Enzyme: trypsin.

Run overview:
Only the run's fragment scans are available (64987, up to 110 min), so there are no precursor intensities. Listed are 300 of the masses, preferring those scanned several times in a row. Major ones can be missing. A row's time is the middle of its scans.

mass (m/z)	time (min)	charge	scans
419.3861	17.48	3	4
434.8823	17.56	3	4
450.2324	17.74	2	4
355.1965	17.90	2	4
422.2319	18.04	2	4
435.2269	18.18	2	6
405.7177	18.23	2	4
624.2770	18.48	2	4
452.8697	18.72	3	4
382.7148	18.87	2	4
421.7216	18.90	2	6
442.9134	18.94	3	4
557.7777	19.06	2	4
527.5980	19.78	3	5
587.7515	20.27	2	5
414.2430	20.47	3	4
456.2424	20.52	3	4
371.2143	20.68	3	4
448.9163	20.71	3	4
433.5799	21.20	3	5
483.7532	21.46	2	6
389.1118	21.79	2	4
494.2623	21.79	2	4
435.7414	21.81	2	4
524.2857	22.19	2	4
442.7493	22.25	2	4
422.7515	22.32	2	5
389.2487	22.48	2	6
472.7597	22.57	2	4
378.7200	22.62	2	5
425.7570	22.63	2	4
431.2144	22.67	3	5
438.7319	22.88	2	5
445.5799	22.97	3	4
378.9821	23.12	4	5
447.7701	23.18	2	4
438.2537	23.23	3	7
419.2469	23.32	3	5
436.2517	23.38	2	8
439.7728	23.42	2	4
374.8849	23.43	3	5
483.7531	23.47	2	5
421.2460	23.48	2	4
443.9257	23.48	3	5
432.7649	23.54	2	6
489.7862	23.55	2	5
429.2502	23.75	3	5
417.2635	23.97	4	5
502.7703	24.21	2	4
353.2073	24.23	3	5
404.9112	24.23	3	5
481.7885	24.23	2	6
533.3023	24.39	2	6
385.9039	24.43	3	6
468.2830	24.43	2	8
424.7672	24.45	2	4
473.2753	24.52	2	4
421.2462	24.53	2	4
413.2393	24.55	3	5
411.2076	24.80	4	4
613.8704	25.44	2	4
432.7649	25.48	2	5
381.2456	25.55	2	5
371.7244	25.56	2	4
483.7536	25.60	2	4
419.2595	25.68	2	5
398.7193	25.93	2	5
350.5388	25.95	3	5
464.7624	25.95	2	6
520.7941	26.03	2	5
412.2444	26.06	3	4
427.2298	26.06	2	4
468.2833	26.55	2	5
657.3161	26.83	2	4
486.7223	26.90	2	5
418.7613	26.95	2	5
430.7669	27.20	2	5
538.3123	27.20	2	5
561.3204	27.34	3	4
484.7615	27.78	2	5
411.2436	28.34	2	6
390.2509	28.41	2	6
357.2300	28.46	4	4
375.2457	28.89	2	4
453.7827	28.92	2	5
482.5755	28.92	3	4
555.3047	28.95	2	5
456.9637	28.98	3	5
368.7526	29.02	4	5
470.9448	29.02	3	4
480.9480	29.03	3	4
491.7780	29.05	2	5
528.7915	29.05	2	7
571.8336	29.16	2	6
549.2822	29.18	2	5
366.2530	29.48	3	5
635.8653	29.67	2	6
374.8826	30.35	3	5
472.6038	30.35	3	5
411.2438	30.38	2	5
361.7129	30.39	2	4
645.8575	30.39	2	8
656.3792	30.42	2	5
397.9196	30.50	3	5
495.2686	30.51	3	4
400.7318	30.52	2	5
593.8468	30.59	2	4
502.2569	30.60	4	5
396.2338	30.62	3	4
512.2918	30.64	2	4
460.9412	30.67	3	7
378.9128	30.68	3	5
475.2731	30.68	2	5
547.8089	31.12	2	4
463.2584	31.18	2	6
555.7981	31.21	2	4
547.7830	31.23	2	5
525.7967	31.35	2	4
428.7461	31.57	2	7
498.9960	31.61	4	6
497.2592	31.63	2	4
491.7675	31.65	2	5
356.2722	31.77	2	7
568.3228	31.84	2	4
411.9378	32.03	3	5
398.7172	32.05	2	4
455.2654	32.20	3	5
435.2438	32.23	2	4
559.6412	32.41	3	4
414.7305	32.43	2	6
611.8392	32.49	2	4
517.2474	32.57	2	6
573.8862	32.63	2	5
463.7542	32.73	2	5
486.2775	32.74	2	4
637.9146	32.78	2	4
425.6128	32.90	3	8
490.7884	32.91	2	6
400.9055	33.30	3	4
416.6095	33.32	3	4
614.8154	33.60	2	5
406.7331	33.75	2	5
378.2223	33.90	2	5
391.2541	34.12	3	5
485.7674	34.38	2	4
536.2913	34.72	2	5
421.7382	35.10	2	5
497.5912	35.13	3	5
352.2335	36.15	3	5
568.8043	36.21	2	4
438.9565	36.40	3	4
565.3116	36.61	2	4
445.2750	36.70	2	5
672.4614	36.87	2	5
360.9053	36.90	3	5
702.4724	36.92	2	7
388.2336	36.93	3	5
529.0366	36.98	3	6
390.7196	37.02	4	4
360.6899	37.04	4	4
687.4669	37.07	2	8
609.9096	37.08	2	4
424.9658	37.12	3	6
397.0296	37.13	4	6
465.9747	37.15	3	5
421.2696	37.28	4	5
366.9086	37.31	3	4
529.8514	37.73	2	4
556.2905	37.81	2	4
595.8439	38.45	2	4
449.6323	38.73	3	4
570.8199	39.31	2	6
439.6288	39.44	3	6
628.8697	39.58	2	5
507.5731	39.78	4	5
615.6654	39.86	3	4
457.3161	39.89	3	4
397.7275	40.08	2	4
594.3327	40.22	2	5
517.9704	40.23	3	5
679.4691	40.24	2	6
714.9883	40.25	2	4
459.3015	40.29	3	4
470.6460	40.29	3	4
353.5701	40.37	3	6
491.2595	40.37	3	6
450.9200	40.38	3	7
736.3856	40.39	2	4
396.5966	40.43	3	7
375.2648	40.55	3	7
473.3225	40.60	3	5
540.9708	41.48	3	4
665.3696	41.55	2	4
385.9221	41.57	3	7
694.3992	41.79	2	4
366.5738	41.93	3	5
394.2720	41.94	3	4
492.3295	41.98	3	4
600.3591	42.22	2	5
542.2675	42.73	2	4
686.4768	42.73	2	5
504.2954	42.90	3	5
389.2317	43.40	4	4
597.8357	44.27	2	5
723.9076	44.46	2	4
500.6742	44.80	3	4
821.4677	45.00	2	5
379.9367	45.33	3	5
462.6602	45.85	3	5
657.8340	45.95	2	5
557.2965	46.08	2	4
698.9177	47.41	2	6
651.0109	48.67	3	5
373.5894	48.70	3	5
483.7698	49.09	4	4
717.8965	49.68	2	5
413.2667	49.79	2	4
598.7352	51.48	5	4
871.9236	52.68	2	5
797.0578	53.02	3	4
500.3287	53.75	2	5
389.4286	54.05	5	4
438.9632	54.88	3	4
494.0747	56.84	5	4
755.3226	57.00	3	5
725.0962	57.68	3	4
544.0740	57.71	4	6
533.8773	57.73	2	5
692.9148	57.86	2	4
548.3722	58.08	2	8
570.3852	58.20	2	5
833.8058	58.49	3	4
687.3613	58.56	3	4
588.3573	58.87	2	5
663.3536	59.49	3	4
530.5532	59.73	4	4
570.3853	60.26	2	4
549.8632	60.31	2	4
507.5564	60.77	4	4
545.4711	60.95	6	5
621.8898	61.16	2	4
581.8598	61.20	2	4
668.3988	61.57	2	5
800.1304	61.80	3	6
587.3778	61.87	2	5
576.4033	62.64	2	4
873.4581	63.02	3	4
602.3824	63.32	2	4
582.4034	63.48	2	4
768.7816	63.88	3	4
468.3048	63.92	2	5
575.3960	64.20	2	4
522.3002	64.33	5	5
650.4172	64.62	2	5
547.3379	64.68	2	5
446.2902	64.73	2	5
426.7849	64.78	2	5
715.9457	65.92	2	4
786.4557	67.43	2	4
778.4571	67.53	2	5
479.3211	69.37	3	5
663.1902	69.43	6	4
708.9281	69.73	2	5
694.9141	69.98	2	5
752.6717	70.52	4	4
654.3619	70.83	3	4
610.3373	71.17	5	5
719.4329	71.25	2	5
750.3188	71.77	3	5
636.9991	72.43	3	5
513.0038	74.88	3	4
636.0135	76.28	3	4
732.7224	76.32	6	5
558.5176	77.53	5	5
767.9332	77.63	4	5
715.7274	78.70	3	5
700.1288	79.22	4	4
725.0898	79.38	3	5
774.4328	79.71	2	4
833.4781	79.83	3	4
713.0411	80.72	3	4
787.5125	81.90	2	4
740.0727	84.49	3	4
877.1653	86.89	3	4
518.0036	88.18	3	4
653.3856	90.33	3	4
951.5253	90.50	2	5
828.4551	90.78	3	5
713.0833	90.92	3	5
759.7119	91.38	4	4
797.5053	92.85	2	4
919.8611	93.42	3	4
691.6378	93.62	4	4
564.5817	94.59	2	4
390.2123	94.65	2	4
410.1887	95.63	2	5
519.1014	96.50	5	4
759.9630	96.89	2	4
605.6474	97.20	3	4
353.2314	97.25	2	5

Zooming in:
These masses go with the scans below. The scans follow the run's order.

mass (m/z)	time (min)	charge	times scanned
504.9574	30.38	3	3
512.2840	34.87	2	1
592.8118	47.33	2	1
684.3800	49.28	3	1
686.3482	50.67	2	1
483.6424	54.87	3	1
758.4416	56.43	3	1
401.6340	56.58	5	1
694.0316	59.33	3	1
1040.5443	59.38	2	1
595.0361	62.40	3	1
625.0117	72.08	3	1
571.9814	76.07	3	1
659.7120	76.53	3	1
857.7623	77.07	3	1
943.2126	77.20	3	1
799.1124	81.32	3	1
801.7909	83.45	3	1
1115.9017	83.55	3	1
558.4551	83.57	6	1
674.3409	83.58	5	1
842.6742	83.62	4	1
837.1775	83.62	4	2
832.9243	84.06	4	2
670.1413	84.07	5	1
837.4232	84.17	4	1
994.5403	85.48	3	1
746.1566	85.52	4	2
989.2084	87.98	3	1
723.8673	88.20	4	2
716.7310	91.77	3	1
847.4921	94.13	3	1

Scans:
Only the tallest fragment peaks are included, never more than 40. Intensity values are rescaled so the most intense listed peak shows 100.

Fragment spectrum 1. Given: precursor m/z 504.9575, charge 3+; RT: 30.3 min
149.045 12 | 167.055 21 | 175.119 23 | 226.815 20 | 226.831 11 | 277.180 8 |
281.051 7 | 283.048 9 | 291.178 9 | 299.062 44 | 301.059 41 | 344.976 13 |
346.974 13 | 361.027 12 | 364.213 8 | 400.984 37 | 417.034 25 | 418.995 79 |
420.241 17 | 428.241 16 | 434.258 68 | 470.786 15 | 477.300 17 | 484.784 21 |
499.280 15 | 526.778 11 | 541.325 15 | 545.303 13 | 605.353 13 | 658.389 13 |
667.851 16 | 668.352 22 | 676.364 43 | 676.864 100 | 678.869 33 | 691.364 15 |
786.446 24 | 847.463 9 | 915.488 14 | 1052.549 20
Sequence: (tmtpro)-RHEQLLQER
Confidence: 0.99
Peak labels: 175.12 [y1+]; 545.30 [y4+]; 658.39 [y5+]; 786.45 [y6+]; 915.49 [y7+]; 1052.55 [y8+]; 526.78 [y8++]; 364.21 [b3++]; 428.24 [b4++]; 484.78 [b5++]; 541.33 [b6++]; 605.35 [b7++]; 291.18 [b2-NH3++]; 499.28 [parent-NH3+++]

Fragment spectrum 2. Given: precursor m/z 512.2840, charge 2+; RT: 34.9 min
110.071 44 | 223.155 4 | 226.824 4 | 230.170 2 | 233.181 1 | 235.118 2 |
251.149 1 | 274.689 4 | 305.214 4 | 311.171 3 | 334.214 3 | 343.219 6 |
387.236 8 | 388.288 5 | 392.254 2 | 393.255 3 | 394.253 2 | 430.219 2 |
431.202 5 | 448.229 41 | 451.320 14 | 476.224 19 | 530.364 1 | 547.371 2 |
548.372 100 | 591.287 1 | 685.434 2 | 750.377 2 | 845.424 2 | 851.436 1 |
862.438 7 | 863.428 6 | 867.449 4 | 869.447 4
Sequence: unidentified

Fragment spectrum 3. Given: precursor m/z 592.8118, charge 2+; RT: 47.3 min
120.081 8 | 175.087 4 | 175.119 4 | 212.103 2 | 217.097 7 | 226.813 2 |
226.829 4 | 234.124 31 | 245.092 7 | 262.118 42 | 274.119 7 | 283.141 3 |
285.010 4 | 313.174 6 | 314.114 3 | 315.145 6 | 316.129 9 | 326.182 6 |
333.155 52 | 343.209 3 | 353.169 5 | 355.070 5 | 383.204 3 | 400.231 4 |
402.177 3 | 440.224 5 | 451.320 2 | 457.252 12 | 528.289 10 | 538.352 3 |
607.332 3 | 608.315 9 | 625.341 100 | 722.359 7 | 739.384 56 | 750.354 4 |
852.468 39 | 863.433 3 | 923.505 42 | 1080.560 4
Sequence: NFALNPAGGPAR
Confidence: 0.99
Peak labels: 175.12 [y1+]; 343.21 [y3+]; 400.23 [y4+]; 457.25 [y5+]; 528.29 [y6+]; 625.34 [y7+]; 313.17 [y7++]; 739.38 [y8+]; 852.47 [y9+]; 923.51 [y10+]; 262.12 [b2+]; 333.16 [b3+]; 326.18 [y3-NH3+]; 383.20 [y4-NH3+]; 440.22 [y5-NH3+]; 608.32 [y7-NH3+]; 722.36 [y8-NH3+]; 245.09 [b2-NH3+]; 315.15 [b3-H2O+]; 316.13 [b3-NH3+]; 234.12 [a2+]; 212.10 [NP internal]; 283.14 [NPA internal]; 120.08 [imm. F]

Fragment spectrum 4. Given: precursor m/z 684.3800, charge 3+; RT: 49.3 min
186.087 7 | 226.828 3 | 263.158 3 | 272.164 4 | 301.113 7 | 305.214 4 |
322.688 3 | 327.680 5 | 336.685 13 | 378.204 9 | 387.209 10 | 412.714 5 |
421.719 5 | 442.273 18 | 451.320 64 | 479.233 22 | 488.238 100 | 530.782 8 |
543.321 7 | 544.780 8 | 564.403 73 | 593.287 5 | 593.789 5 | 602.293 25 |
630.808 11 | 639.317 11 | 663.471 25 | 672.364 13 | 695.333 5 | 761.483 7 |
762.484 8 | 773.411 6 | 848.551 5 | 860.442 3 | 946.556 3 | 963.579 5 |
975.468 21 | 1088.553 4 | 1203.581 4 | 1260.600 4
Sequence: (tmtpro)-HTETSDIDGQVIK(tmtpro)
Confidence: 0.99
Peak labels: 451.32 [y1+]; 564.40 [y2+]; 663.47 [y3+]; 848.55 [y5+]; 963.58 [y6+]; 442.27 [b1+]; 543.32 [b2+]; 272.16 [b2++]; 672.36 [b3+]; 336.69 [b3++]; 773.41 [b4+]; 387.21 [b4++]; 860.44 [b5+]; 975.47 [b6+]; 488.24 [b6++]; 1088.55 [b7+]; 544.78 [b7++]; 1203.58 [b8+]; 602.29 [b8++]; 1260.60 [b9+]; 630.81 [b9++]; 946.56 [y6-NH3+]; 263.16 [b2-H2O++]; 327.68 [b3-H2O++]; 378.20 [b4-H2O++]; 421.72 [b5-H2O++]; 479.23 [b6-H2O++]; 593.29 [b8-H2O++]; 186.09 [GQ internal]; 301.11 [DGQ internal]; 305.21 [intact tag]; 593.79 [b8-H2O++ isotope]

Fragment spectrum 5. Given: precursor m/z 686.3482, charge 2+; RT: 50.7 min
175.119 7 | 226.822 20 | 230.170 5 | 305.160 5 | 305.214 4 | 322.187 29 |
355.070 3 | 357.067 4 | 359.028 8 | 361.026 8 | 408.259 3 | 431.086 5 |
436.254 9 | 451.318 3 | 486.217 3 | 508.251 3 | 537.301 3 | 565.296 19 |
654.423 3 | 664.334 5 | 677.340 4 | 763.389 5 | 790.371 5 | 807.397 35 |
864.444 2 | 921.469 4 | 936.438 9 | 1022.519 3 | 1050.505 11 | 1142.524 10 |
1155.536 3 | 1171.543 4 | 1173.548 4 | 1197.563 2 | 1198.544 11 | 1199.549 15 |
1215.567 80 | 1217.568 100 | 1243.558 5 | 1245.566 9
Sequence: (tmtpro)-MEPTTGEFR
Confidence: 0.99
Peak labels: 175.12 [y1+]; 322.19 [y2+]; 508.25 [y4+]; 807.40 [y7+]; 936.44 [y8+]; 436.25 [b1+]; 565.30 [b2+]; 763.39 [b4+]; 864.44 [b5+]; 921.47 [b6+]; 1050.51 [b7+]; 305.16 [y2-NH3+]; 790.37 [y7-NH3+]; 408.26 [a1+]; 537.30 [a2+]; 1022.52 [a7+]; 677.34 [parent-H2O++]; 486.22 [PTTGE internal]; 305.21 [intact tag]

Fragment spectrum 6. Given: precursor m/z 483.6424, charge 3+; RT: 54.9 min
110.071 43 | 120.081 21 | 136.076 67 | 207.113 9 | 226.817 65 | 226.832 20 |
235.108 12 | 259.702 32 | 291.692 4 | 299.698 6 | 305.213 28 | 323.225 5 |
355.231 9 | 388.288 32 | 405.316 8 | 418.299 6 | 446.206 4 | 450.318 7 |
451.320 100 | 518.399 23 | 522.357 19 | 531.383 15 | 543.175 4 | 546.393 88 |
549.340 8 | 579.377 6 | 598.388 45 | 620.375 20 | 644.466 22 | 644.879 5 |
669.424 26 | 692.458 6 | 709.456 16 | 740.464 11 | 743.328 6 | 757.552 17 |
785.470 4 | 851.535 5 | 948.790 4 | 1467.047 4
Sequence: K(tmtpro)IYAAFK(tmtpro)
Confidence: 0.75
Peak labels: 451.32 [y1+]; 598.39 [y2+]; 299.70 [y2++]; 669.42 [y3+]; 740.46 [y4+]; 546.39 [b2+]; 709.46 [b3+]; 355.23 [b3++]; 851.54 [b5+]; 405.32 [a1+]; 518.40 [a2+]; 207.11 [YA-CO internal]; 235.11 [YA internal]; 120.08 [imm. F]; 136.08 [imm. Y]; 305.21 [intact tag]

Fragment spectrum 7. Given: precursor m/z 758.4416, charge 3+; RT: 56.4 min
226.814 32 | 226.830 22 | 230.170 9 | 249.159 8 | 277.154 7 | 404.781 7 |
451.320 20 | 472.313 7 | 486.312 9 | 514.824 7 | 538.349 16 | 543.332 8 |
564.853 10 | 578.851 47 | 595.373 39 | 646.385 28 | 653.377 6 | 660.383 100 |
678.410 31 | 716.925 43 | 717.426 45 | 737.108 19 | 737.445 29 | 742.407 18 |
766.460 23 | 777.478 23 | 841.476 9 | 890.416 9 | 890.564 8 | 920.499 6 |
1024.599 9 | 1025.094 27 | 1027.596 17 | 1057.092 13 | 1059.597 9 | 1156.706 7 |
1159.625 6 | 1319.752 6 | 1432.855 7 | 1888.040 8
Sequence: (tmtpro)-K(tmtpro)AYGGAYIVM(ox)GSK(tmtpro)
Confidence: 0.99
Peak labels: 451.32 [y1+]; 538.35 [y2+]; 595.37 [y3+]; 742.41 [y4+]; 841.48 [y5+]; 404.78 [b2++]; 486.31 [b3++]; 514.82 [b4++]; 543.33 [b5++]; 1156.71 [b6+]; 578.85 [b6++]; 1319.75 [b7+]; 660.38 [b7++]; 1432.86 [b8+]; 716.93 [b8++]; 766.46 [b9++]; 678.41 [y4-CH4SO+]; 777.48 [y5-CH4SO+]; 890.56 [y6-CH4SO+]; 737.11 [parent-CH4SO+++]; 249.16 [YI-CO internal]; 277.15 [YI internal]; 717.43 [b8++ isotope]; 737.45 [parent-CH4SO+++ isotope]

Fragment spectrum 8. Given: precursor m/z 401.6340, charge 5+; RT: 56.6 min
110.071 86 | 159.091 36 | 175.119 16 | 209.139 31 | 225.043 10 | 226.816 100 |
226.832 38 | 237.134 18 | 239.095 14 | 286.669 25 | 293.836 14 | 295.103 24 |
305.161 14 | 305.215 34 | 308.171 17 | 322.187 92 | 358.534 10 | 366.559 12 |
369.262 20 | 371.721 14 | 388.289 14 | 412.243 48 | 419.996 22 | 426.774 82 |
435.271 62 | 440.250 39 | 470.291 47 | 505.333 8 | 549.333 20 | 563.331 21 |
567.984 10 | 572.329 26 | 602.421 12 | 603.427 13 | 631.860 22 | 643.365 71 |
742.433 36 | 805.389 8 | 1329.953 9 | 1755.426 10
Sequence: (tmtpro)-K(tmtpro)DSWHVAHIFR
Confidence: 0.99
Peak labels: 175.12 [y1+]; 322.19 [y2+]; 435.27 [y3+]; 572.33 [y4+]; 286.67 [y4++]; 643.37 [y5+]; 742.43 [y6+]; 371.72 [y6++]; 440.25 [y7++]; 293.84 [y7+++]; 369.26 [b1++]; 426.77 [b2++]; 470.29 [b3++]; 563.33 [b4++]; 631.86 [b5++]; 305.16 [y2-NH3+]; 209.14 [HV-CO internal]; 237.13 [HV internal]; 308.17 [HVA internal]; 110.07 [imm. H]; 159.09 [imm. W]; 305.22 [intact tag]

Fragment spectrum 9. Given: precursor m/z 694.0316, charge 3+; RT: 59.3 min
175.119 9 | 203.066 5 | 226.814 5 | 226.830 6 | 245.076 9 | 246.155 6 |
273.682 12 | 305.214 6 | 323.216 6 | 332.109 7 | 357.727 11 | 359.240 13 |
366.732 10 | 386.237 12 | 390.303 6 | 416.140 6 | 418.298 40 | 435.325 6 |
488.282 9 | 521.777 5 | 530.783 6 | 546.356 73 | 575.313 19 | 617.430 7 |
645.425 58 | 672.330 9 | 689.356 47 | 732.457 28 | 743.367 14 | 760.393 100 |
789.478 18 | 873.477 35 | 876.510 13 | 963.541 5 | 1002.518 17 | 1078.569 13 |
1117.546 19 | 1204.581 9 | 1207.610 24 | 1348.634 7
Sequence: (tmtpro)-IQVSGSSDEIANSELAR
Confidence: 0.65
Other candidates: (tmtpro)-IQVSGSSDEIANSEIAR (prob. 0.35)
Peak labels, taking the likeliest candidate: 175.12 [y1+]; 246.16 [y2+]; 359.24 [y3+]; 488.28 [y4+]; 575.31 [y5+]; 689.36 [y6+]; 760.39 [y7+]; 873.48 [y8+]; 1002.52 [y9+]; 1117.55 [y10+]; 1204.58 [y11+]; 1348.63 [y13+]; 418.30 [b1+]; 546.36 [b2+]; 645.43 [b3+]; 732.46 [b4+]; 789.48 [b5+]; 876.51 [b6+]; 963.54 [b7+]; 1078.57 [b8+]; 1207.61 [b9+]; 672.33 [y6-NH3+]; 743.37 [y7-NH3+]; 390.30 [a1+]; 617.43 [a3+]; 203.07 [SD internal]; 245.08 [DE internal]; 332.11 [SDE internal]; 305.21 [intact tag]

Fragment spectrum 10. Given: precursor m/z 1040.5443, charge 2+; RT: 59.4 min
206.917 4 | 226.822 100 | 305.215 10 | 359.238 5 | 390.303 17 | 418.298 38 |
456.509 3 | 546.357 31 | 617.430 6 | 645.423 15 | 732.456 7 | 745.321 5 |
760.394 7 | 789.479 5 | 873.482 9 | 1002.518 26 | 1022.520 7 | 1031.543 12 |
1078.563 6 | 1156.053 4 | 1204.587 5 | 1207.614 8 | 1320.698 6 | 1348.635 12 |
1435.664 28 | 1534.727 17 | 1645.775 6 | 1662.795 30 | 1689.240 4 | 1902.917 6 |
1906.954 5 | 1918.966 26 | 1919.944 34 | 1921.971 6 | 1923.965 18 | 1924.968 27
Sequence: (tmtpro)-IQVSGSSDEIANSELAR
Confidence: 0.65
Other candidates: (tmtpro)-IQVSGSSDEIANSEIAR (prob. 0.35)
Peak labels, taking the likeliest candidate: 359.24 [y3+]; 760.39 [y7+]; 873.48 [y8+]; 1002.52 [y9+]; 1204.59 [y11+]; 1348.64 [y13+]; 1435.66 [y14+]; 1534.73 [y15+]; 1662.80 [y16+]; 418.30 [b1+]; 546.36 [b2+]; 645.42 [b3+]; 732.46 [b4+]; 789.48 [b5+]; 1078.56 [b8+]; 1207.61 [b9+]; 1320.70 [b10+]; 1645.78 [y16-NH3+]; 390.30 [a1+]; 617.43 [a3+]; 1031.54 [parent-H2O++]; 305.22 [intact tag]

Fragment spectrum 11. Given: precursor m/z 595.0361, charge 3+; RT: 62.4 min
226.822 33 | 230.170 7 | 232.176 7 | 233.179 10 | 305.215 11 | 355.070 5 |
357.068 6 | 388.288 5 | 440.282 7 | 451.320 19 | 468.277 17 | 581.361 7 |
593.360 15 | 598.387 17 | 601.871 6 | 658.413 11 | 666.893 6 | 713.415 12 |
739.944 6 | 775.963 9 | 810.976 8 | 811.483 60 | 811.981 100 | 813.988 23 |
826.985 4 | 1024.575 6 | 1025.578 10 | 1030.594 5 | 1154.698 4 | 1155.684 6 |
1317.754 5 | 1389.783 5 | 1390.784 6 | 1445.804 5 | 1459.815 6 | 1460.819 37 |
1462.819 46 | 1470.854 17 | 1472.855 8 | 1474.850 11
Sequence: (tmtpro)-YLGK(tmtpro)DFK(tmtpro)
Confidence: 0.99
Peak labels: 451.32 [y1+]; 598.39 [y2+]; 713.42 [y3+]; 601.87 [y5++]; 658.41 [y6++]; 468.28 [b1+]; 581.36 [b2+]; 593.36 [b5++]; 666.89 [b6++]; 440.28 [a1+]; 305.22 [intact tag]

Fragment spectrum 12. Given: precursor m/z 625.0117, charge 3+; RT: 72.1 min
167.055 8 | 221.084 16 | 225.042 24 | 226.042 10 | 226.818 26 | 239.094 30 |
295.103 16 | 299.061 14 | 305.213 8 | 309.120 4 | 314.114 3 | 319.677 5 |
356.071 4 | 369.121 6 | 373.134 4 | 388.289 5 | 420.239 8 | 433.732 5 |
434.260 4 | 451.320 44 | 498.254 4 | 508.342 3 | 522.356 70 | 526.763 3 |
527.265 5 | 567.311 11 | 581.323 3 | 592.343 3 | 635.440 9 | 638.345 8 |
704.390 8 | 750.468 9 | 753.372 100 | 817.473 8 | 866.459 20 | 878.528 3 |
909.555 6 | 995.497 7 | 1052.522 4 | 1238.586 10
Sequence: (tmtpro)-DFADIEGADIAK(tmtpro)
Confidence: 0.99
Peak labels: 451.32 [y1+]; 522.36 [y2+]; 635.44 [y3+]; 750.47 [y4+]; 878.53 [y6+]; 420.24 [b1+]; 567.31 [b2+]; 638.35 [b3+]; 753.37 [b4+]; 866.46 [b5+]; 995.50 [b6+]; 1052.52 [b7+]; 1238.59 [b9+]; 373.13 [EGAD internal]; 305.21 [intact tag]

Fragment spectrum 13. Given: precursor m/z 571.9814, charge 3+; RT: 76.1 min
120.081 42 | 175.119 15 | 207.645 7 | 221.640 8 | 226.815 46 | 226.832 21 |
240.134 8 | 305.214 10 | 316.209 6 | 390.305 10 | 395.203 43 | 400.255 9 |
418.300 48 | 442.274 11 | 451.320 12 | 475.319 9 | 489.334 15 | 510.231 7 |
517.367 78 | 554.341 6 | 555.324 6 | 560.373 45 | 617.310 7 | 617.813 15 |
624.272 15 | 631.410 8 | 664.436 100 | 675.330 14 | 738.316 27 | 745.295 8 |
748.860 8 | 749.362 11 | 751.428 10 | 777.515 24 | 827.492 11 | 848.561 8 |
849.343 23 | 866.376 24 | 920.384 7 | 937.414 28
Sequence: (tmtpro)-LVFLAQNNDGYR
Confidence: 0.99
Peak labels: 175.12 [y1+]; 395.20 [y3+]; 510.23 [y4+]; 624.27 [y5+]; 738.32 [y6+]; 866.38 [y7+]; 937.41 [y8+]; 418.30 [b1+]; 517.37 [b2+]; 664.44 [b3+]; 777.52 [b4+]; 848.56 [b5+]; 849.34 [y7-NH3+]; 920.38 [y8-NH3+]; 390.31 [a1+]; 120.08 [imm. F]; 305.21 [intact tag]

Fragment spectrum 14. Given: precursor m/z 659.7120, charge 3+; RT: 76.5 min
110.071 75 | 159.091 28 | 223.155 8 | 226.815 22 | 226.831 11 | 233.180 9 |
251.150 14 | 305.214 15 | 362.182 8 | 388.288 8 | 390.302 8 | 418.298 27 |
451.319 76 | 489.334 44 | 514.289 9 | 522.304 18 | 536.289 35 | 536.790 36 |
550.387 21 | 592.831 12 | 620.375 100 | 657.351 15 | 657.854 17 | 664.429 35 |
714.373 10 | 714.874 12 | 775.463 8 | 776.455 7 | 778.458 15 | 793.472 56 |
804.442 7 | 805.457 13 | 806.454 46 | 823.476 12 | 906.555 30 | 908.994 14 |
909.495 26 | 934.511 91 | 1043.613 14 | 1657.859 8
Sequence: (tmtpro)-LAMWQHLENVK(tmtpro)
Confidence: 0.99
Peak labels: 451.32 [y1+]; 550.39 [y2+]; 664.43 [y3+]; 793.47 [y4+]; 906.56 [y5+]; 1043.61 [y6+]; 418.30 [b1+]; 489.33 [b2+]; 620.38 [b3+]; 806.45 [b4+]; 934.51 [b5+]; 536.29 [b6++]; 592.83 [b7++]; 657.35 [b8++]; 714.37 [b9++]; 775.46 [y4-H2O+]; 390.30 [a1+]; 778.46 [a4+]; 223.16 [HL-CO internal]; 251.15 [HL internal]; 110.07 [imm. H]; 159.09 [imm. W]; 305.21 [intact tag]; 536.79 [b6++ isotope]; 657.85 [b8++ isotope]; 714.87 [b9++ isotope]

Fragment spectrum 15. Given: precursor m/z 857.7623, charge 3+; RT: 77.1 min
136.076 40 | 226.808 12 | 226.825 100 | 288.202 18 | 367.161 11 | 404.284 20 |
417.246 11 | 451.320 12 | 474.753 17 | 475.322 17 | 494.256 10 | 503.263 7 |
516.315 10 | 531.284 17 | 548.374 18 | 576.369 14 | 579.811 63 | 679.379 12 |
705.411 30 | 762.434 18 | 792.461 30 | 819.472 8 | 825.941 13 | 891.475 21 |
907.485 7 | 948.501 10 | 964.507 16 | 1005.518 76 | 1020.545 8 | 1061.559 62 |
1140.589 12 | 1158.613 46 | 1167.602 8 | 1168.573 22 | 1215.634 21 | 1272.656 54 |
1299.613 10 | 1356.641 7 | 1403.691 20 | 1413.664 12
Sequence: (tmtpro)-VATEGEGGYMGGPPGDLYVEIR
Confidence: 0.99
Peak labels: 288.20 [y2+]; 417.25 [y3+]; 516.32 [y4+]; 679.38 [y5+]; 792.46 [y6+]; 907.49 [y7+]; 964.51 [y8+]; 1061.56 [y9+]; 531.28 [y9++]; 1158.61 [y10+]; 579.81 [y10++]; 1215.63 [y11+]; 1272.66 [y12+]; 1403.69 [y13+]; 404.28 [b1+]; 475.32 [b2+]; 576.37 [b3+]; 705.41 [b4+]; 762.43 [b5+]; 891.48 [b6+]; 948.50 [b7+]; 1005.52 [b8+]; 1168.57 [b9+]; 1299.61 [b10+]; 1356.64 [b11+]; 1413.66 [b12+]; 1140.59 [y10-H2O+]; 548.37 [a3+]; 367.16 [PPGD internal]; 136.08 [imm. Y]

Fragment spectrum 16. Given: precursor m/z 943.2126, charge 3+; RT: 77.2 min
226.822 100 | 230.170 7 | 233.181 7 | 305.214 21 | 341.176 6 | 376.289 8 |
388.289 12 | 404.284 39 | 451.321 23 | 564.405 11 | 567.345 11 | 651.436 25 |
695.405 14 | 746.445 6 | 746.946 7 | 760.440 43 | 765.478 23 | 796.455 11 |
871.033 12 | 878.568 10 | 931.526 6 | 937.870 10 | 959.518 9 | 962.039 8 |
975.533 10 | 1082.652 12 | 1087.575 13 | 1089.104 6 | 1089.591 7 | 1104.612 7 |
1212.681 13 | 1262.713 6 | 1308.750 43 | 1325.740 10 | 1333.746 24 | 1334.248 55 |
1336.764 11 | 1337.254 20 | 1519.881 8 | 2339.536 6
Sequence: (tmtpro)-VYQTYQK(tmtpro)PEGFINSLK(tmtpro)
Confidence: 0.99
Peak labels: 451.32 [y1+]; 564.41 [y2+]; 651.44 [y3+]; 765.48 [y4+]; 878.57 [y5+]; 1082.65 [y7+]; 1308.75 [y9+]; 871.03 [y10++]; 1212.68 [y15++]; 404.28 [b1+]; 567.35 [b2+]; 695.41 [b3+]; 796.46 [b4+]; 959.52 [b5+]; 1087.58 [b6+]; 1519.88 [b7+]; 760.44 [b7++]; 975.53 [b11++]; 1089.10 [b13++]; 376.29 [a1+]; 931.53 [a5+]; 305.21 [intact tag]

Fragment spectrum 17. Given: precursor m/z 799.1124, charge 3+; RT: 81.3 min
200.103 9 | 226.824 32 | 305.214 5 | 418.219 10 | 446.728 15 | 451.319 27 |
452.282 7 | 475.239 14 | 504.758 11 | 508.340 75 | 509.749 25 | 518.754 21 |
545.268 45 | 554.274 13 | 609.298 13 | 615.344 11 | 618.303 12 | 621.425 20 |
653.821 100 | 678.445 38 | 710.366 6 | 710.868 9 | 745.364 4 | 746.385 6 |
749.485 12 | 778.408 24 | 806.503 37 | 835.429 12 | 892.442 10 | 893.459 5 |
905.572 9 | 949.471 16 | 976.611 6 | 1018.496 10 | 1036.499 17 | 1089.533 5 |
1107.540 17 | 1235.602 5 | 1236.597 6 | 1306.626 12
Sequence: (tmtpro)-FYYGGGSAQALAVGAGLGK(tmtpro)
Confidence: 0.99
Peak labels: 451.32 [y1+]; 508.34 [y2+]; 621.43 [y3+]; 678.45 [y4+]; 749.49 [y5+]; 806.50 [y6+]; 905.57 [y7+]; 976.61 [y8+]; 452.28 [b1+]; 615.34 [b2+]; 778.41 [b3+]; 835.43 [b4+]; 892.44 [b5+]; 949.47 [b6+]; 1036.50 [b7+]; 1107.54 [b8+]; 1235.60 [b9+]; 1306.63 [b10+]; 1018.50 [b7-H2O+]; 1089.53 [b8-H2O+]; 200.10 [AQ internal]; 305.21 [intact tag]; 1236.60 [b9+ isotope]

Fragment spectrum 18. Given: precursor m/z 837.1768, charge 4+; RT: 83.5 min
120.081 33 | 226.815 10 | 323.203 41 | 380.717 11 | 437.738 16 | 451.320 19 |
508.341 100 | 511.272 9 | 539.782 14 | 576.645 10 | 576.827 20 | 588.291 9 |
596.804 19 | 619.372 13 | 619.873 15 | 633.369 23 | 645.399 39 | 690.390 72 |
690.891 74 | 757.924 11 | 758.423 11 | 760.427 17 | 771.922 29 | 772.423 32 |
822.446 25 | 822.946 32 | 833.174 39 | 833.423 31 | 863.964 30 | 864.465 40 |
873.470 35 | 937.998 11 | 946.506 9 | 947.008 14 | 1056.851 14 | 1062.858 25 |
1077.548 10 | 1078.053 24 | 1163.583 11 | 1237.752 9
Sequence: (tmtpro)-FRPYVGAGINYTTFFDNGFNDHGK(tmtpro)
Confidence: 0.99
Peak labels: 451.32 [y1+]; 508.34 [y2+]; 645.40 [y3+]; 323.20 [y3++]; 760.43 [y4+]; 380.72 [y4++]; 437.74 [y5++]; 511.27 [y6++]; 539.78 [y7++]; 596.80 [y8++]; 576.83 [b8++]; 633.37 [b9++]; 690.39 [b10++]; 771.92 [b11++]; 822.45 [b12++]; 946.51 [b14++]; 1077.55 [b16++]; 588.29 [y8-NH3++]; 863.96 [b13-H2O++]; 864.47 [b13-NH3++]; 938.00 [b14-NH3++]; 120.08 [imm. F]; 690.89 [b10++ isotope]; 772.42 [b11++ isotope]; 822.95 [b12++ isotope]; 947.01 [b14++ isotope]; 1078.05 [b16++ isotope]

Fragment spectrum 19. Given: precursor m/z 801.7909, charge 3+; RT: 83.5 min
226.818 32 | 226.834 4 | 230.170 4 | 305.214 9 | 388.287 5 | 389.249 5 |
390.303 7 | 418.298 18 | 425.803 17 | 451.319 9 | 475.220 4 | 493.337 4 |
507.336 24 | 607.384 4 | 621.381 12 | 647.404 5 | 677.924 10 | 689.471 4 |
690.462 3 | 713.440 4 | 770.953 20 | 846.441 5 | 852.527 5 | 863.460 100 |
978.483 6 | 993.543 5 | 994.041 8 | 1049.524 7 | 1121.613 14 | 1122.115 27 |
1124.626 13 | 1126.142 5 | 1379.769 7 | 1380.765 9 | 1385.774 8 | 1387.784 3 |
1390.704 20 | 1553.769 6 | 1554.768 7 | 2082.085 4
Sequence: (tmtpro)-IK(tmtpro)YPMLADPTFQ(deam)LTR
Confidence: 0.95
Peak labels: 389.25 [y3+]; 863.46 [y7+]; 978.48 [y8+]; 1049.52 [y9+]; 1390.70 [y12+]; 1553.77 [y13+]; 993.54 [y14++]; 418.30 [b1+]; 425.80 [b2++]; 507.34 [b3++]; 621.38 [b5++]; 677.92 [b6++]; 713.44 [b7++]; 770.95 [b8++]; 846.44 [y7-NH3+]; 390.30 [a1+]; 475.22 [PTFQ(deam) internal]; 305.21 [intact tag]; 994.04 [y14++ isotope]; 1554.77 [y13+ isotope]

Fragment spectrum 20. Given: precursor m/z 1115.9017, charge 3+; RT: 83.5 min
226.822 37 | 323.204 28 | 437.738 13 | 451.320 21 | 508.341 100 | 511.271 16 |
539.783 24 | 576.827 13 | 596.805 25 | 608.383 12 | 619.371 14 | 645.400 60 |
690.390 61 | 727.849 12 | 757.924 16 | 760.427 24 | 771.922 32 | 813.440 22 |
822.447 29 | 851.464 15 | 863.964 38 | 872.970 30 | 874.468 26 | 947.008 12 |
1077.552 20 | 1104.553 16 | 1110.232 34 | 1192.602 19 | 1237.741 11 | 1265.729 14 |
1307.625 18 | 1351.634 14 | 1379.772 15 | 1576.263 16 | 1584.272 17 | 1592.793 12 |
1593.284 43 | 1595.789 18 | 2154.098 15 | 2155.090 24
The same neutral mass as scan 18, in a different charge state and at about the same time. Shared peaks include that scan's y2+, y3+, y3++, y4+, y5++, y6++, y7++ and y8++.
Sequence: (tmtpro)-FRPYVGAGINYTTFFDNGFNDHGK(tmtpro)
Confidence: 0.99
Peak labels: 451.32 [y1+]; 508.34 [y2+]; 645.40 [y3+]; 323.20 [y3++]; 760.43 [y4+]; 874.47 [y5+]; 437.74 [y5++]; 511.27 [y6++]; 539.78 [y7++]; 1192.60 [y8+]; 596.81 [y8++]; 1307.63 [y9+]; 727.85 [y10++]; 608.38 [b2+]; 576.83 [b8++]; 1265.73 [b9+]; 1379.77 [b10+]; 690.39 [b10++]; 771.92 [b11++]; 822.45 [b12++]; 872.97 [b13++]; 2154.10 [b16+]; 1077.55 [b16++]; 813.44 [b12-H2O++]; 863.96 [b13-H2O++]; 1237.74 [a9+]; 1110.23 [parent-NH3+++]; 2155.09 [b16+ isotope]

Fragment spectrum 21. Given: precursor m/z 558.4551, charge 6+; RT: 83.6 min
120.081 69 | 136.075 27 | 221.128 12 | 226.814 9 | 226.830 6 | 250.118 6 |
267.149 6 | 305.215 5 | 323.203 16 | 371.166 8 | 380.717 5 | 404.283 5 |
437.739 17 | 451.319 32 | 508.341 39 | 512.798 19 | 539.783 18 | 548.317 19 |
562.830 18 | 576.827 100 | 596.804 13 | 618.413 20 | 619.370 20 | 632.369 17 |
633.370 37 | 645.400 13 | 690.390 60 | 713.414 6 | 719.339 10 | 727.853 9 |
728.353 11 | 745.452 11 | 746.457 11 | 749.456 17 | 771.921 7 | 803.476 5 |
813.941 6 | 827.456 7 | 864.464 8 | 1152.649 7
Same neutral mass as scan 20, in a different charge state and at about the same time. Shared peaks include that scan's y1+, y2+, y3+, y3++, y5++, y7++, y8++ and y10++.
Sequence: (tmtpro)-FRPYVGAGINYTTFFDNGFNDHGK(tmtpro)
Confidence: 0.99
Peak labels: 451.32 [y1+]; 508.34 [y2+]; 645.40 [y3+]; 323.20 [y3++]; 380.72 [y4++]; 437.74 [y5++]; 539.78 [y7++]; 596.80 [y8++]; 727.85 [y10++]; 512.80 [b6++]; 548.32 [b7++]; 1152.65 [b8+]; 576.83 [b8++]; 633.37 [b9++]; 690.39 [b10++]; 771.92 [b11++]; 719.34 [y10-NH3++]; 864.46 [b13-NH3++]; 120.08 [imm. F]; 136.08 [imm. Y]; 305.22 [intact tag]; 728.35 [y10++ isotope]

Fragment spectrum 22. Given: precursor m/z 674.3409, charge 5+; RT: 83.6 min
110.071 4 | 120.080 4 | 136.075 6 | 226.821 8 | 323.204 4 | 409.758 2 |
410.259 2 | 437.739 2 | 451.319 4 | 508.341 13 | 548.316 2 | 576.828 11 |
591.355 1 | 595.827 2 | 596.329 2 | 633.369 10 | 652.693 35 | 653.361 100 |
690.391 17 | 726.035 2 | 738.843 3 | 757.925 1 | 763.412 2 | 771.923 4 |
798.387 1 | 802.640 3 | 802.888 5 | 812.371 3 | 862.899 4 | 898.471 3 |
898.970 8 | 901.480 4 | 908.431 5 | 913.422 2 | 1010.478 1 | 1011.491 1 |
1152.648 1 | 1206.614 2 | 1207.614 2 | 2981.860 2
Compared with scan 21, this peptide measures about 21.98 Da heavier. Recurring here: scan 21's b8++, b9++, b10++, b11++, y1+, y2+, y3++ and y5++. Shifted by that mass, divided by the ion's charge: scan 21's y10++ to 738.84.
Sequence: (tmtpro)-FRPYVGAGINYTTFFDNGFNDHGK(tmtpro) + a sodium ion in place of a proton (+21.982 Da) (site open)
Confidence: 0.90
Peak labels: 451.32 [y1+]; 508.34 [y2+]; 323.20 [y3++]; 437.74 [y5++]; 738.84 [y10++]; 812.37 [y11++]; 862.90 [y12++]; 913.42 [y13++]; 548.32 [b7++]; 1152.65 [b8+]; 576.83 [b8++]; 633.37 [b9++]; 690.39 [b10++]; 771.92 [b11++]; 591.36 [b2-NH3+]; 763.41 [b11-NH3++]; 110.07 [imm. H]; 120.08 [imm. F]; 136.08 [imm. Y]

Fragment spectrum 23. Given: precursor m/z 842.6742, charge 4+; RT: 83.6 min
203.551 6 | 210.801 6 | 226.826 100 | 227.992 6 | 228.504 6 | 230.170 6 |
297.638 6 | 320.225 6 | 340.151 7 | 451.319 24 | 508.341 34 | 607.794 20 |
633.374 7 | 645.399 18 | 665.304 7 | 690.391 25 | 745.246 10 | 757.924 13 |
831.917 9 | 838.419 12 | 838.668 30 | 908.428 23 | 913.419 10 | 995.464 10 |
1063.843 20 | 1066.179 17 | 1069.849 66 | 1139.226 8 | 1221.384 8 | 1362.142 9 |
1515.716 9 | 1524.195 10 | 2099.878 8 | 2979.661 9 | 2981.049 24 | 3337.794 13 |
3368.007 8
Sequence: (tmtpro)-FRPYVGAGINYTTFFDNGFNDHGK(tmtpro) with a sodium ion in place of a proton (+21.982 Da) (unlocalised)
Confidence: 0.40
Peak labels: 451.32 [y1+]; 508.34 [y2+]; 645.40 [y3+]; 607.79 [y8++]; 665.30 [y9++]; 913.42 [y13++]; 633.37 [b9++]; 690.39 [b10++]; 1362.14 [b21++]; 838.42 [parent-NH3++++]; 838.67 [parent-NH3++++ isotope]

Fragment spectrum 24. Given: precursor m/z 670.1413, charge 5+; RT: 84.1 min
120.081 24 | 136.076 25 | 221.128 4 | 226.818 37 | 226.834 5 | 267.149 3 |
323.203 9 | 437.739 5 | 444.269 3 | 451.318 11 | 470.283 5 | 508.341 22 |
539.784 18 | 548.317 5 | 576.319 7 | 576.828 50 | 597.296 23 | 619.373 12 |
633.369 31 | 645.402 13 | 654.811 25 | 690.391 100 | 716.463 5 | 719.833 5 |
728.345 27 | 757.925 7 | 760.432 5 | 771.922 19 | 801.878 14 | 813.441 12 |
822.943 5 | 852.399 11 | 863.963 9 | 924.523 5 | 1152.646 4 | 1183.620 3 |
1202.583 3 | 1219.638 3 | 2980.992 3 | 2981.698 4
Against scan 21, the neutral mass is about 0.98 Da heavier. Shared peaks include that scan's b10++, b11++, y1+, y2+, y3+, y3++, y5++ and y7++. Moved by the same mass, divided by the ion's charge: scan 21's y8++ to 597.30, y10++ to 728.35.
Sequence: (tmtpro)-FRPYVGAGINYTTFFDN(deam)GFNDHGK(tmtpro)
Confidence: 0.98
Peak labels: 451.32 [y1+]; 508.34 [y2+]; 645.40 [y3+]; 323.20 [y3++]; 760.43 [y4+]; 437.74 [y5++]; 539.78 [y7++]; 597.30 [y8++]; 654.81 [y9++]; 728.35 [y10++]; 801.88 [y11++]; 852.40 [y12++]; 548.32 [b7++]; 1152.65 [b8+]; 576.83 [b8++]; 633.37 [b9++]; 690.39 [b10++]; 771.92 [b11++]; 719.83 [y10-NH3++]; 813.44 [b12-H2O++]; 863.96 [b13-H2O++]; 120.08 [imm. F]; 136.08 [imm. Y]

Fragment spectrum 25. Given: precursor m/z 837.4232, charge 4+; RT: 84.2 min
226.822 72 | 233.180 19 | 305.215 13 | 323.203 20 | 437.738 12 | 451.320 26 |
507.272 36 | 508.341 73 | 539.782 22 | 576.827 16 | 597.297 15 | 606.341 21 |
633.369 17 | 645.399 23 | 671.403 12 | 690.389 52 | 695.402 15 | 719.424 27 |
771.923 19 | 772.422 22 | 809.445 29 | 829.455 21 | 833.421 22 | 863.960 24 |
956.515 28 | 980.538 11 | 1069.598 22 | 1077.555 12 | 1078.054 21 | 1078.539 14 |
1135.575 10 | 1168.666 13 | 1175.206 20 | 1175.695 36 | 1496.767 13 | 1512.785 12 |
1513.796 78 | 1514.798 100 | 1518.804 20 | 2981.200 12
Same neutral mass as scan 24, at another charge and at about the same time. Shared peaks include scan 24's b11++, y1+, y2+, y3+, y3++, y5++, y7++ and y8++.
Sequence: (tmtpro)-FRPYVGAGINYTTFFDN(deam)GFNDHGK(tmtpro)
Confidence: 0.90
Peak labels: 451.32 [y1+]; 508.34 [y2+]; 645.40 [y3+]; 323.20 [y3++]; 437.74 [y5++]; 539.78 [y7++]; 597.30 [y8++]; 576.83 [b8++]; 633.37 [b9++]; 690.39 [b10++]; 771.92 [b11++]; 1077.56 [b16++]; 863.96 [b13-H2O++]; 305.22 [intact tag]; 772.42 [b11++ isotope]; 1078.05 [b16++ isotope]

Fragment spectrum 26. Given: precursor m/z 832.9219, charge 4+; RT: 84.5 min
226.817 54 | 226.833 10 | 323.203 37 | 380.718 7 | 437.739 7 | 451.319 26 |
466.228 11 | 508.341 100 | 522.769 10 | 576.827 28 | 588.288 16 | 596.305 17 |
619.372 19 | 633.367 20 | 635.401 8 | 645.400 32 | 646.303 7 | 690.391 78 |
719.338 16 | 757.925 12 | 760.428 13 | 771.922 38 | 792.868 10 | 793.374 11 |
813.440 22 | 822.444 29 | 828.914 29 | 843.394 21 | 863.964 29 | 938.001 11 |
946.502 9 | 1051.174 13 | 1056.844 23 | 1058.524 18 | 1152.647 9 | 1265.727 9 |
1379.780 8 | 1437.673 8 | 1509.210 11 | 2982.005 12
Compared with scan 18, the neutral mass is about 17.02 Da lighter. Recurring here: scan 18's b14++, y1+, y2+, y3+, y3++, y4+, y4++ and y5++. Shifted by that mass, divided by the ion's charge: scan 18's y8++ to 588.29.
Sequence: (tmtpro)-FRPYVGAGINYTTFFDN(-nh3)GFNDHGK(tmtpro)
Confidence: 0.60
Other candidates: (tmtpro)-FRPYVGAGINYTTFFDNGFN(-nh3)DHGK(tmtpro) (prob. 0.10)
Peak labels, taking the likeliest candidate: 451.32 [y1+]; 508.34 [y2+]; 645.40 [y3+]; 323.20 [y3++]; 760.43 [y4+]; 380.72 [y4++]; 437.74 [y5++]; 588.29 [y8++]; 1437.67 [y10+]; 719.34 [y10++]; 792.87 [y11++]; 843.39 [y12++]; 1152.65 [b8+]; 576.83 [b8++]; 1265.73 [b9+]; 633.37 [b9++]; 1379.78 [b10+]; 690.39 [b10++]; 771.92 [b11++]; 822.44 [b12++]; 946.50 [b14++]; 813.44 [b12-H2O++]; 863.96 [b13-H2O++]; 938.00 [b14-NH3++]; 793.37 [y11++ isotope]

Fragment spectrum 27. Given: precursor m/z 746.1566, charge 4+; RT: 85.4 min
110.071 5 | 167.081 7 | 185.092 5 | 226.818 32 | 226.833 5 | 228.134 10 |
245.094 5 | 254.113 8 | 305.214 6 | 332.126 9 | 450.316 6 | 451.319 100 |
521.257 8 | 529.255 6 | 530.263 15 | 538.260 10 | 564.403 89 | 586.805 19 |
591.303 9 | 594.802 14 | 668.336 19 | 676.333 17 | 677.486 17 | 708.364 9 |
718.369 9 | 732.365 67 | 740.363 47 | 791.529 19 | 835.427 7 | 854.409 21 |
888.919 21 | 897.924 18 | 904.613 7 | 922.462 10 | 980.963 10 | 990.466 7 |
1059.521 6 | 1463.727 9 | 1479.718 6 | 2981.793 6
Sequence: (tmtpro)-GNDMISHLYQPM(ox)SPSVLNLIK(tmtpro)
Confidence: 0.99
Peak labels: 451.32 [y1+]; 564.40 [y2+]; 677.49 [y3+]; 791.53 [y4+]; 904.61 [y5+]; 591.30 [b3+]; 835.43 [b5+]; 922.46 [b6+]; 1059.52 [b7+]; 530.26 [b7++]; 586.81 [b8++]; 668.34 [b9++]; 1463.73 [b10+]; 732.37 [b10++]; 854.41 [b12++]; 897.92 [b13++]; 521.26 [b7-H2O++]; 888.92 [b13-H2O++]; 980.96 [b15-H2O++]; 167.08 [SP-H2O internal]; 185.09 [SP internal]; 228.13 [LN internal]; 245.09 [PM(ox) internal]; 332.13 [PM(ox)S internal]; 110.07 [imm. H]; 305.21 [intact tag]

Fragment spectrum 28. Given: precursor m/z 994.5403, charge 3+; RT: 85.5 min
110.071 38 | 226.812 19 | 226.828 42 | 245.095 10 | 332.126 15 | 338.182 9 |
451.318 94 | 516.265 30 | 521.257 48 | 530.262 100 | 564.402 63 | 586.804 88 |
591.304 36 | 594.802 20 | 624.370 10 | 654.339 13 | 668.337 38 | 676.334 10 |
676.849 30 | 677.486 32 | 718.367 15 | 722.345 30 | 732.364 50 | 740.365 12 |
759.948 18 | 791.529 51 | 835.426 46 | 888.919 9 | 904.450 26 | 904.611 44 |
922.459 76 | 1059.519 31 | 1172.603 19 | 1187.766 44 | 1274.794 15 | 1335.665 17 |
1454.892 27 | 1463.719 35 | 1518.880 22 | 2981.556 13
Same neutral mass as scan 27, in a different charge state and at about the same time. Shared peaks include that scan's b9++, b10+, b10++, y1+, y2+, y3+, y4+ and y5+.
Sequence: (tmtpro)-GNDMISHLYQPM(ox)SPSVLNLIK(tmtpro)
Confidence: 0.99
Peak labels: 451.32 [y1+]; 564.40 [y2+]; 677.49 [y3+]; 791.53 [y4+]; 904.61 [y5+]; 1187.77 [y8+]; 1274.79 [y9+]; 1518.88 [y11+]; 759.95 [y11++]; 591.30 [b3+]; 722.35 [b4+]; 835.43 [b5+]; 922.46 [b6+]; 1059.52 [b7+]; 530.26 [b7++]; 1172.60 [b8+]; 586.80 [b8++]; 1335.67 [b9+]; 668.34 [b9++]; 1463.72 [b10+]; 732.36 [b10++]; 1454.89 [y11-CH4SO+]; 904.45 [b6-H2O+]; 521.26 [b7-H2O++]; 888.92 [b13-H2O++]; 245.10 [PM(ox) internal]; 332.13 [PM(ox)S internal]; 338.18 [ISH internal]; 624.37 [PSVLNL internal]; 110.07 [imm. H]

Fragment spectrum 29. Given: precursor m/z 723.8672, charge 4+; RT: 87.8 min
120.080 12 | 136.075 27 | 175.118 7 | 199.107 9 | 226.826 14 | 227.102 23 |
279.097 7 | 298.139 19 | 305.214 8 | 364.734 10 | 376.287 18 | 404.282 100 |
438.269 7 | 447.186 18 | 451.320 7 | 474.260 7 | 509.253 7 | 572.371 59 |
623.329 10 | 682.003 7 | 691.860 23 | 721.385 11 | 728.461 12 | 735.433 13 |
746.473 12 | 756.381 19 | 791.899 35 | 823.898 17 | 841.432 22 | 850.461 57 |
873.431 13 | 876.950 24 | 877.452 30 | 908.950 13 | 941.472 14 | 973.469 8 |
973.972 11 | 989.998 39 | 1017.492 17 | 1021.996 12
Sequence: (tmtpro)-VPAYDPEAVAEHAIGMMM(ox)TLNRR
Confidence: 0.30
Other candidates: (tmtpro)-VPAYDPEAVAEHAIGMM(ox)MTLNRR (prob. 0.30); (tmtpro)-VPAYDPEAVAEHAIGM(ox)MMTLNRR (prob. 0.30)
Peak labels, taking the likeliest candidate: 175.12 [y1+]; 823.90 [y14++]; 873.43 [y15++]; 908.95 [y16++]; 973.47 [y17++]; 1022.00 [y18++]; 404.28 [b1+]; 572.37 [b3+]; 735.43 [b4+]; 850.46 [b5+]; 791.90 [y14-CH4SO++]; 841.43 [y15-CH4SO++]; 876.95 [y16-CH4SO++]; 941.47 [y17-CH4SO++]; 990.00 [y18-CH4SO++]; 376.29 [a1+]; 199.11 [PE-CO internal]; 227.10 [PE internal]; 279.10 [YD internal]; 298.14 [PEA internal]; 447.19 [PAYD internal]; 136.08 [imm. Y]; 305.21 [intact tag]; 877.45 [y16-CH4SO++ isotope]; 973.97 [y17++ isotope]

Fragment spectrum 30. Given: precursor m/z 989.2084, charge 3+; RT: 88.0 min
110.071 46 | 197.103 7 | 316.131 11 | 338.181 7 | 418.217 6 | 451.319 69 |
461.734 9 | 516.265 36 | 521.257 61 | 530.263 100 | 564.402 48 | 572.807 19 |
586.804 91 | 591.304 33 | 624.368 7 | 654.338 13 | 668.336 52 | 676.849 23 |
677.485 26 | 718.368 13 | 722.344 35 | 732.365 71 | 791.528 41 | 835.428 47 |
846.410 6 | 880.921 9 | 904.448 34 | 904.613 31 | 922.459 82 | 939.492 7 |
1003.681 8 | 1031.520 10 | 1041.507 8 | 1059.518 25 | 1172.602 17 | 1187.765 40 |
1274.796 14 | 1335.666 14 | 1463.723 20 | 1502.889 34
Relative to scan 27, this peptide measures about 15.99 Da lighter. Shared peaks include scan 27's b9++, b10+, b10++, y1+, y2+, y3+, y4+ and y5+. Moved by the same mass, divided by the ion's charge: scan 27's b12++ to 846.41.
Sequence: (tmtpro)-GNDMISHLYQPMSPSVLNLIK(tmtpro)
Confidence: 0.99
Peak labels: 451.32 [y1+]; 564.40 [y2+]; 677.49 [y3+]; 791.53 [y4+]; 904.61 [y5+]; 1003.68 [y6+]; 1187.77 [y8+]; 1274.80 [y9+]; 1502.89 [y11+]; 591.30 [b3+]; 722.34 [b4+]; 835.43 [b5+]; 922.46 [b6+]; 1059.52 [b7+]; 530.26 [b7++]; 1172.60 [b8+]; 586.80 [b8++]; 1335.67 [b9+]; 668.34 [b9++]; 1463.72 [b10+]; 732.37 [b10++]; 846.41 [b12++]; 904.45 [b6-H2O+]; 1041.51 [b7-H2O+]; 521.26 [b7-H2O++]; 880.92 [b13-H2O++]; 1031.52 [a7+]; 316.13 [PMS internal]; 338.18 [ISH internal]; 624.37 [PSVLNL internal]; 110.07 [imm. H]

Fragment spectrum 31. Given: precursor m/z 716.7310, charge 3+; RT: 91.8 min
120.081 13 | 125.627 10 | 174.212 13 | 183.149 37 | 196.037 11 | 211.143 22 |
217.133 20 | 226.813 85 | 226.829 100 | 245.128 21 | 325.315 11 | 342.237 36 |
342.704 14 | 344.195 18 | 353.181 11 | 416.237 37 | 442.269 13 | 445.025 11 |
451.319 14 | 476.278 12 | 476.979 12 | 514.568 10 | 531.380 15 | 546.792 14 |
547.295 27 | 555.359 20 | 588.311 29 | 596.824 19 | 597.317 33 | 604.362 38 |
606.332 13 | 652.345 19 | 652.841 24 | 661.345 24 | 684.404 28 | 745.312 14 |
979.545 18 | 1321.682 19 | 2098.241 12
Sequence: (tmtpro)-HLEFFNTQPFVAAPIL
Confidence: 0.99
Peak labels: 342.24 [y3+]; 442.27 [b1+]; 555.36 [b2+]; 684.40 [b3+]; 342.70 [b3++]; 416.24 [b4++]; 546.79 [b6++]; 597.32 [b7++]; 1321.68 [b8+]; 661.35 [b8++]; 588.31 [b7-H2O++]; 652.35 [b8-H2O++]; 652.84 [b8-NH3++]; 344.20 [PFV internal]; 120.08 [imm. F]

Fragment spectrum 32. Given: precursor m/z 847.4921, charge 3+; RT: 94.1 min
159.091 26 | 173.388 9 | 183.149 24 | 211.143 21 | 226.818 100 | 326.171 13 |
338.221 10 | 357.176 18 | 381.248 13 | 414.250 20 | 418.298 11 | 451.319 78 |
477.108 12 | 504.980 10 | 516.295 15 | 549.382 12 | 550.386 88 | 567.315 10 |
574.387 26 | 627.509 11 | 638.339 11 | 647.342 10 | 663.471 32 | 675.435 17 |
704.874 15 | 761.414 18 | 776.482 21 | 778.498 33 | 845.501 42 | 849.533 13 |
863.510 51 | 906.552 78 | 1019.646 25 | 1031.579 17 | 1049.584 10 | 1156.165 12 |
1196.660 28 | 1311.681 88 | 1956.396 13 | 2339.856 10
Sequence: (tmtpro)-LGVTTSWFDPLIGADIVK(tmtpro)
Confidence: 0.99
Peak labels: 451.32 [y1+]; 550.39 [y2+]; 663.47 [y3+]; 778.50 [y4+]; 849.53 [y5+]; 906.55 [y6+]; 1019.65 [y7+]; 418.30 [b1+]; 574.39 [b3+]; 675.44 [b4+]; 776.48 [b5+]; 863.51 [b6+]; 1049.58 [b7+]; 1196.66 [b8+]; 1311.68 [b9+]; 845.50 [b6-H2O+]; 1031.58 [b7-H2O+]; 183.15 [PL-CO internal]; 211.14 [PL internal]; 326.17 [DPL internal]; 357.18 [IGAD internal]; 381.25 [PLIG internal]; 567.32 [PLIGAD internal]; 159.09 [imm. W]

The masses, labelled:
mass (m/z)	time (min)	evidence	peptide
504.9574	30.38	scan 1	(tmtpro)-RHEQLLQER
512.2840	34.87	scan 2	unassigned
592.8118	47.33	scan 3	NFALNPAGGPAR
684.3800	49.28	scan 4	(tmtpro)-HTETSDIDGQVIK(tmtpro)
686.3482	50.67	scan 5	(tmtpro)-MEPTTGEFR
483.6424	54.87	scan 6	K(tmtpro)IYAAFK(tmtpro) (uncertain)
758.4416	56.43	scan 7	(tmtpro)-K(tmtpro)AYGGAYIVM(ox)GSK(tmtpro)
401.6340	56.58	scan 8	(tmtpro)-K(tmtpro)DSWHVAHIFR
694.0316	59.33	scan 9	(tmtpro)-IQVSGSSDEIANSELAR (I or L uncertain)
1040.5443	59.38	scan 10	(tmtpro)-IQVSGSSDEIANSELAR (I or L uncertain)
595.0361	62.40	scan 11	(tmtpro)-YLGK(tmtpro)DFK(tmtpro)
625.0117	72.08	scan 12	(tmtpro)-DFADIEGADIAK(tmtpro)
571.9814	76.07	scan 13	(tmtpro)-LVFLAQNNDGYR
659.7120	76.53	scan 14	(tmtpro)-LAMWQHLENVK(tmtpro)
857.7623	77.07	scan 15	(tmtpro)-VATEGEGGYMGGPPGDLYVEIR
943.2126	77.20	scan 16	(tmtpro)-VYQTYQK(tmtpro)PEGFINSLK(tmtpro)
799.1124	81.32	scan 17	(tmtpro)-FYYGGGSAQALAVGAGLGK(tmtpro)
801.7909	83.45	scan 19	(tmtpro)-IK(tmtpro)YPMLADPTFQ(deam)LTR
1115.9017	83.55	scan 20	(tmtpro)-FRPYVGAGINYTTFFDNGFNDHGK(tmtpro)
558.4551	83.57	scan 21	(tmtpro)-FRPYVGAGINYTTFFDNGFNDHGK(tmtpro)
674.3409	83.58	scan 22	(tmtpro)-FRPYVGAGINYTTFFDNGFNDHGK(tmtpro), carrying a sodium ion in place of a proton (+21.982 Da) at an undetermined site
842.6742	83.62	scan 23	(tmtpro)-FRPYVGAGINYTTFFDNGFNDHGK(tmtpro), carrying a sodium ion in place of a proton (+21.982 Da) at an undetermined site (only a guess)
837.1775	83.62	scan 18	(tmtpro)-FRPYVGAGINYTTFFDNGFNDHGK(tmtpro)
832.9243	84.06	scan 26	(tmtpro)-FRPYVGAGINYTTFFDN(-nh3)GFNDHGK(tmtpro) (uncertain)
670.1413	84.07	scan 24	(tmtpro)-FRPYVGAGINYTTFFDN(deam)GFNDHGK(tmtpro)
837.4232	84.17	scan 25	(tmtpro)-FRPYVGAGINYTTFFDN(deam)GFNDHGK(tmtpro)
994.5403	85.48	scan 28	(tmtpro)-GNDMISHLYQPM(ox)SPSVLNLIK(tmtpro)
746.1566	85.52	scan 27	(tmtpro)-GNDMISHLYQPM(ox)SPSVLNLIK(tmtpro)
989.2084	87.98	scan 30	(tmtpro)-GNDMISHLYQPMSPSVLNLIK(tmtpro)
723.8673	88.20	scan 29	(tmtpro)-VPAYDPEAVAEHAIGMMM(ox)TLNRR (site uncertain)
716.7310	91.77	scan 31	(tmtpro)-HLEFFNTQPFVAAPIL
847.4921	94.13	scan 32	(tmtpro)-LGVTTSWFDPLIGADIVK(tmtpro)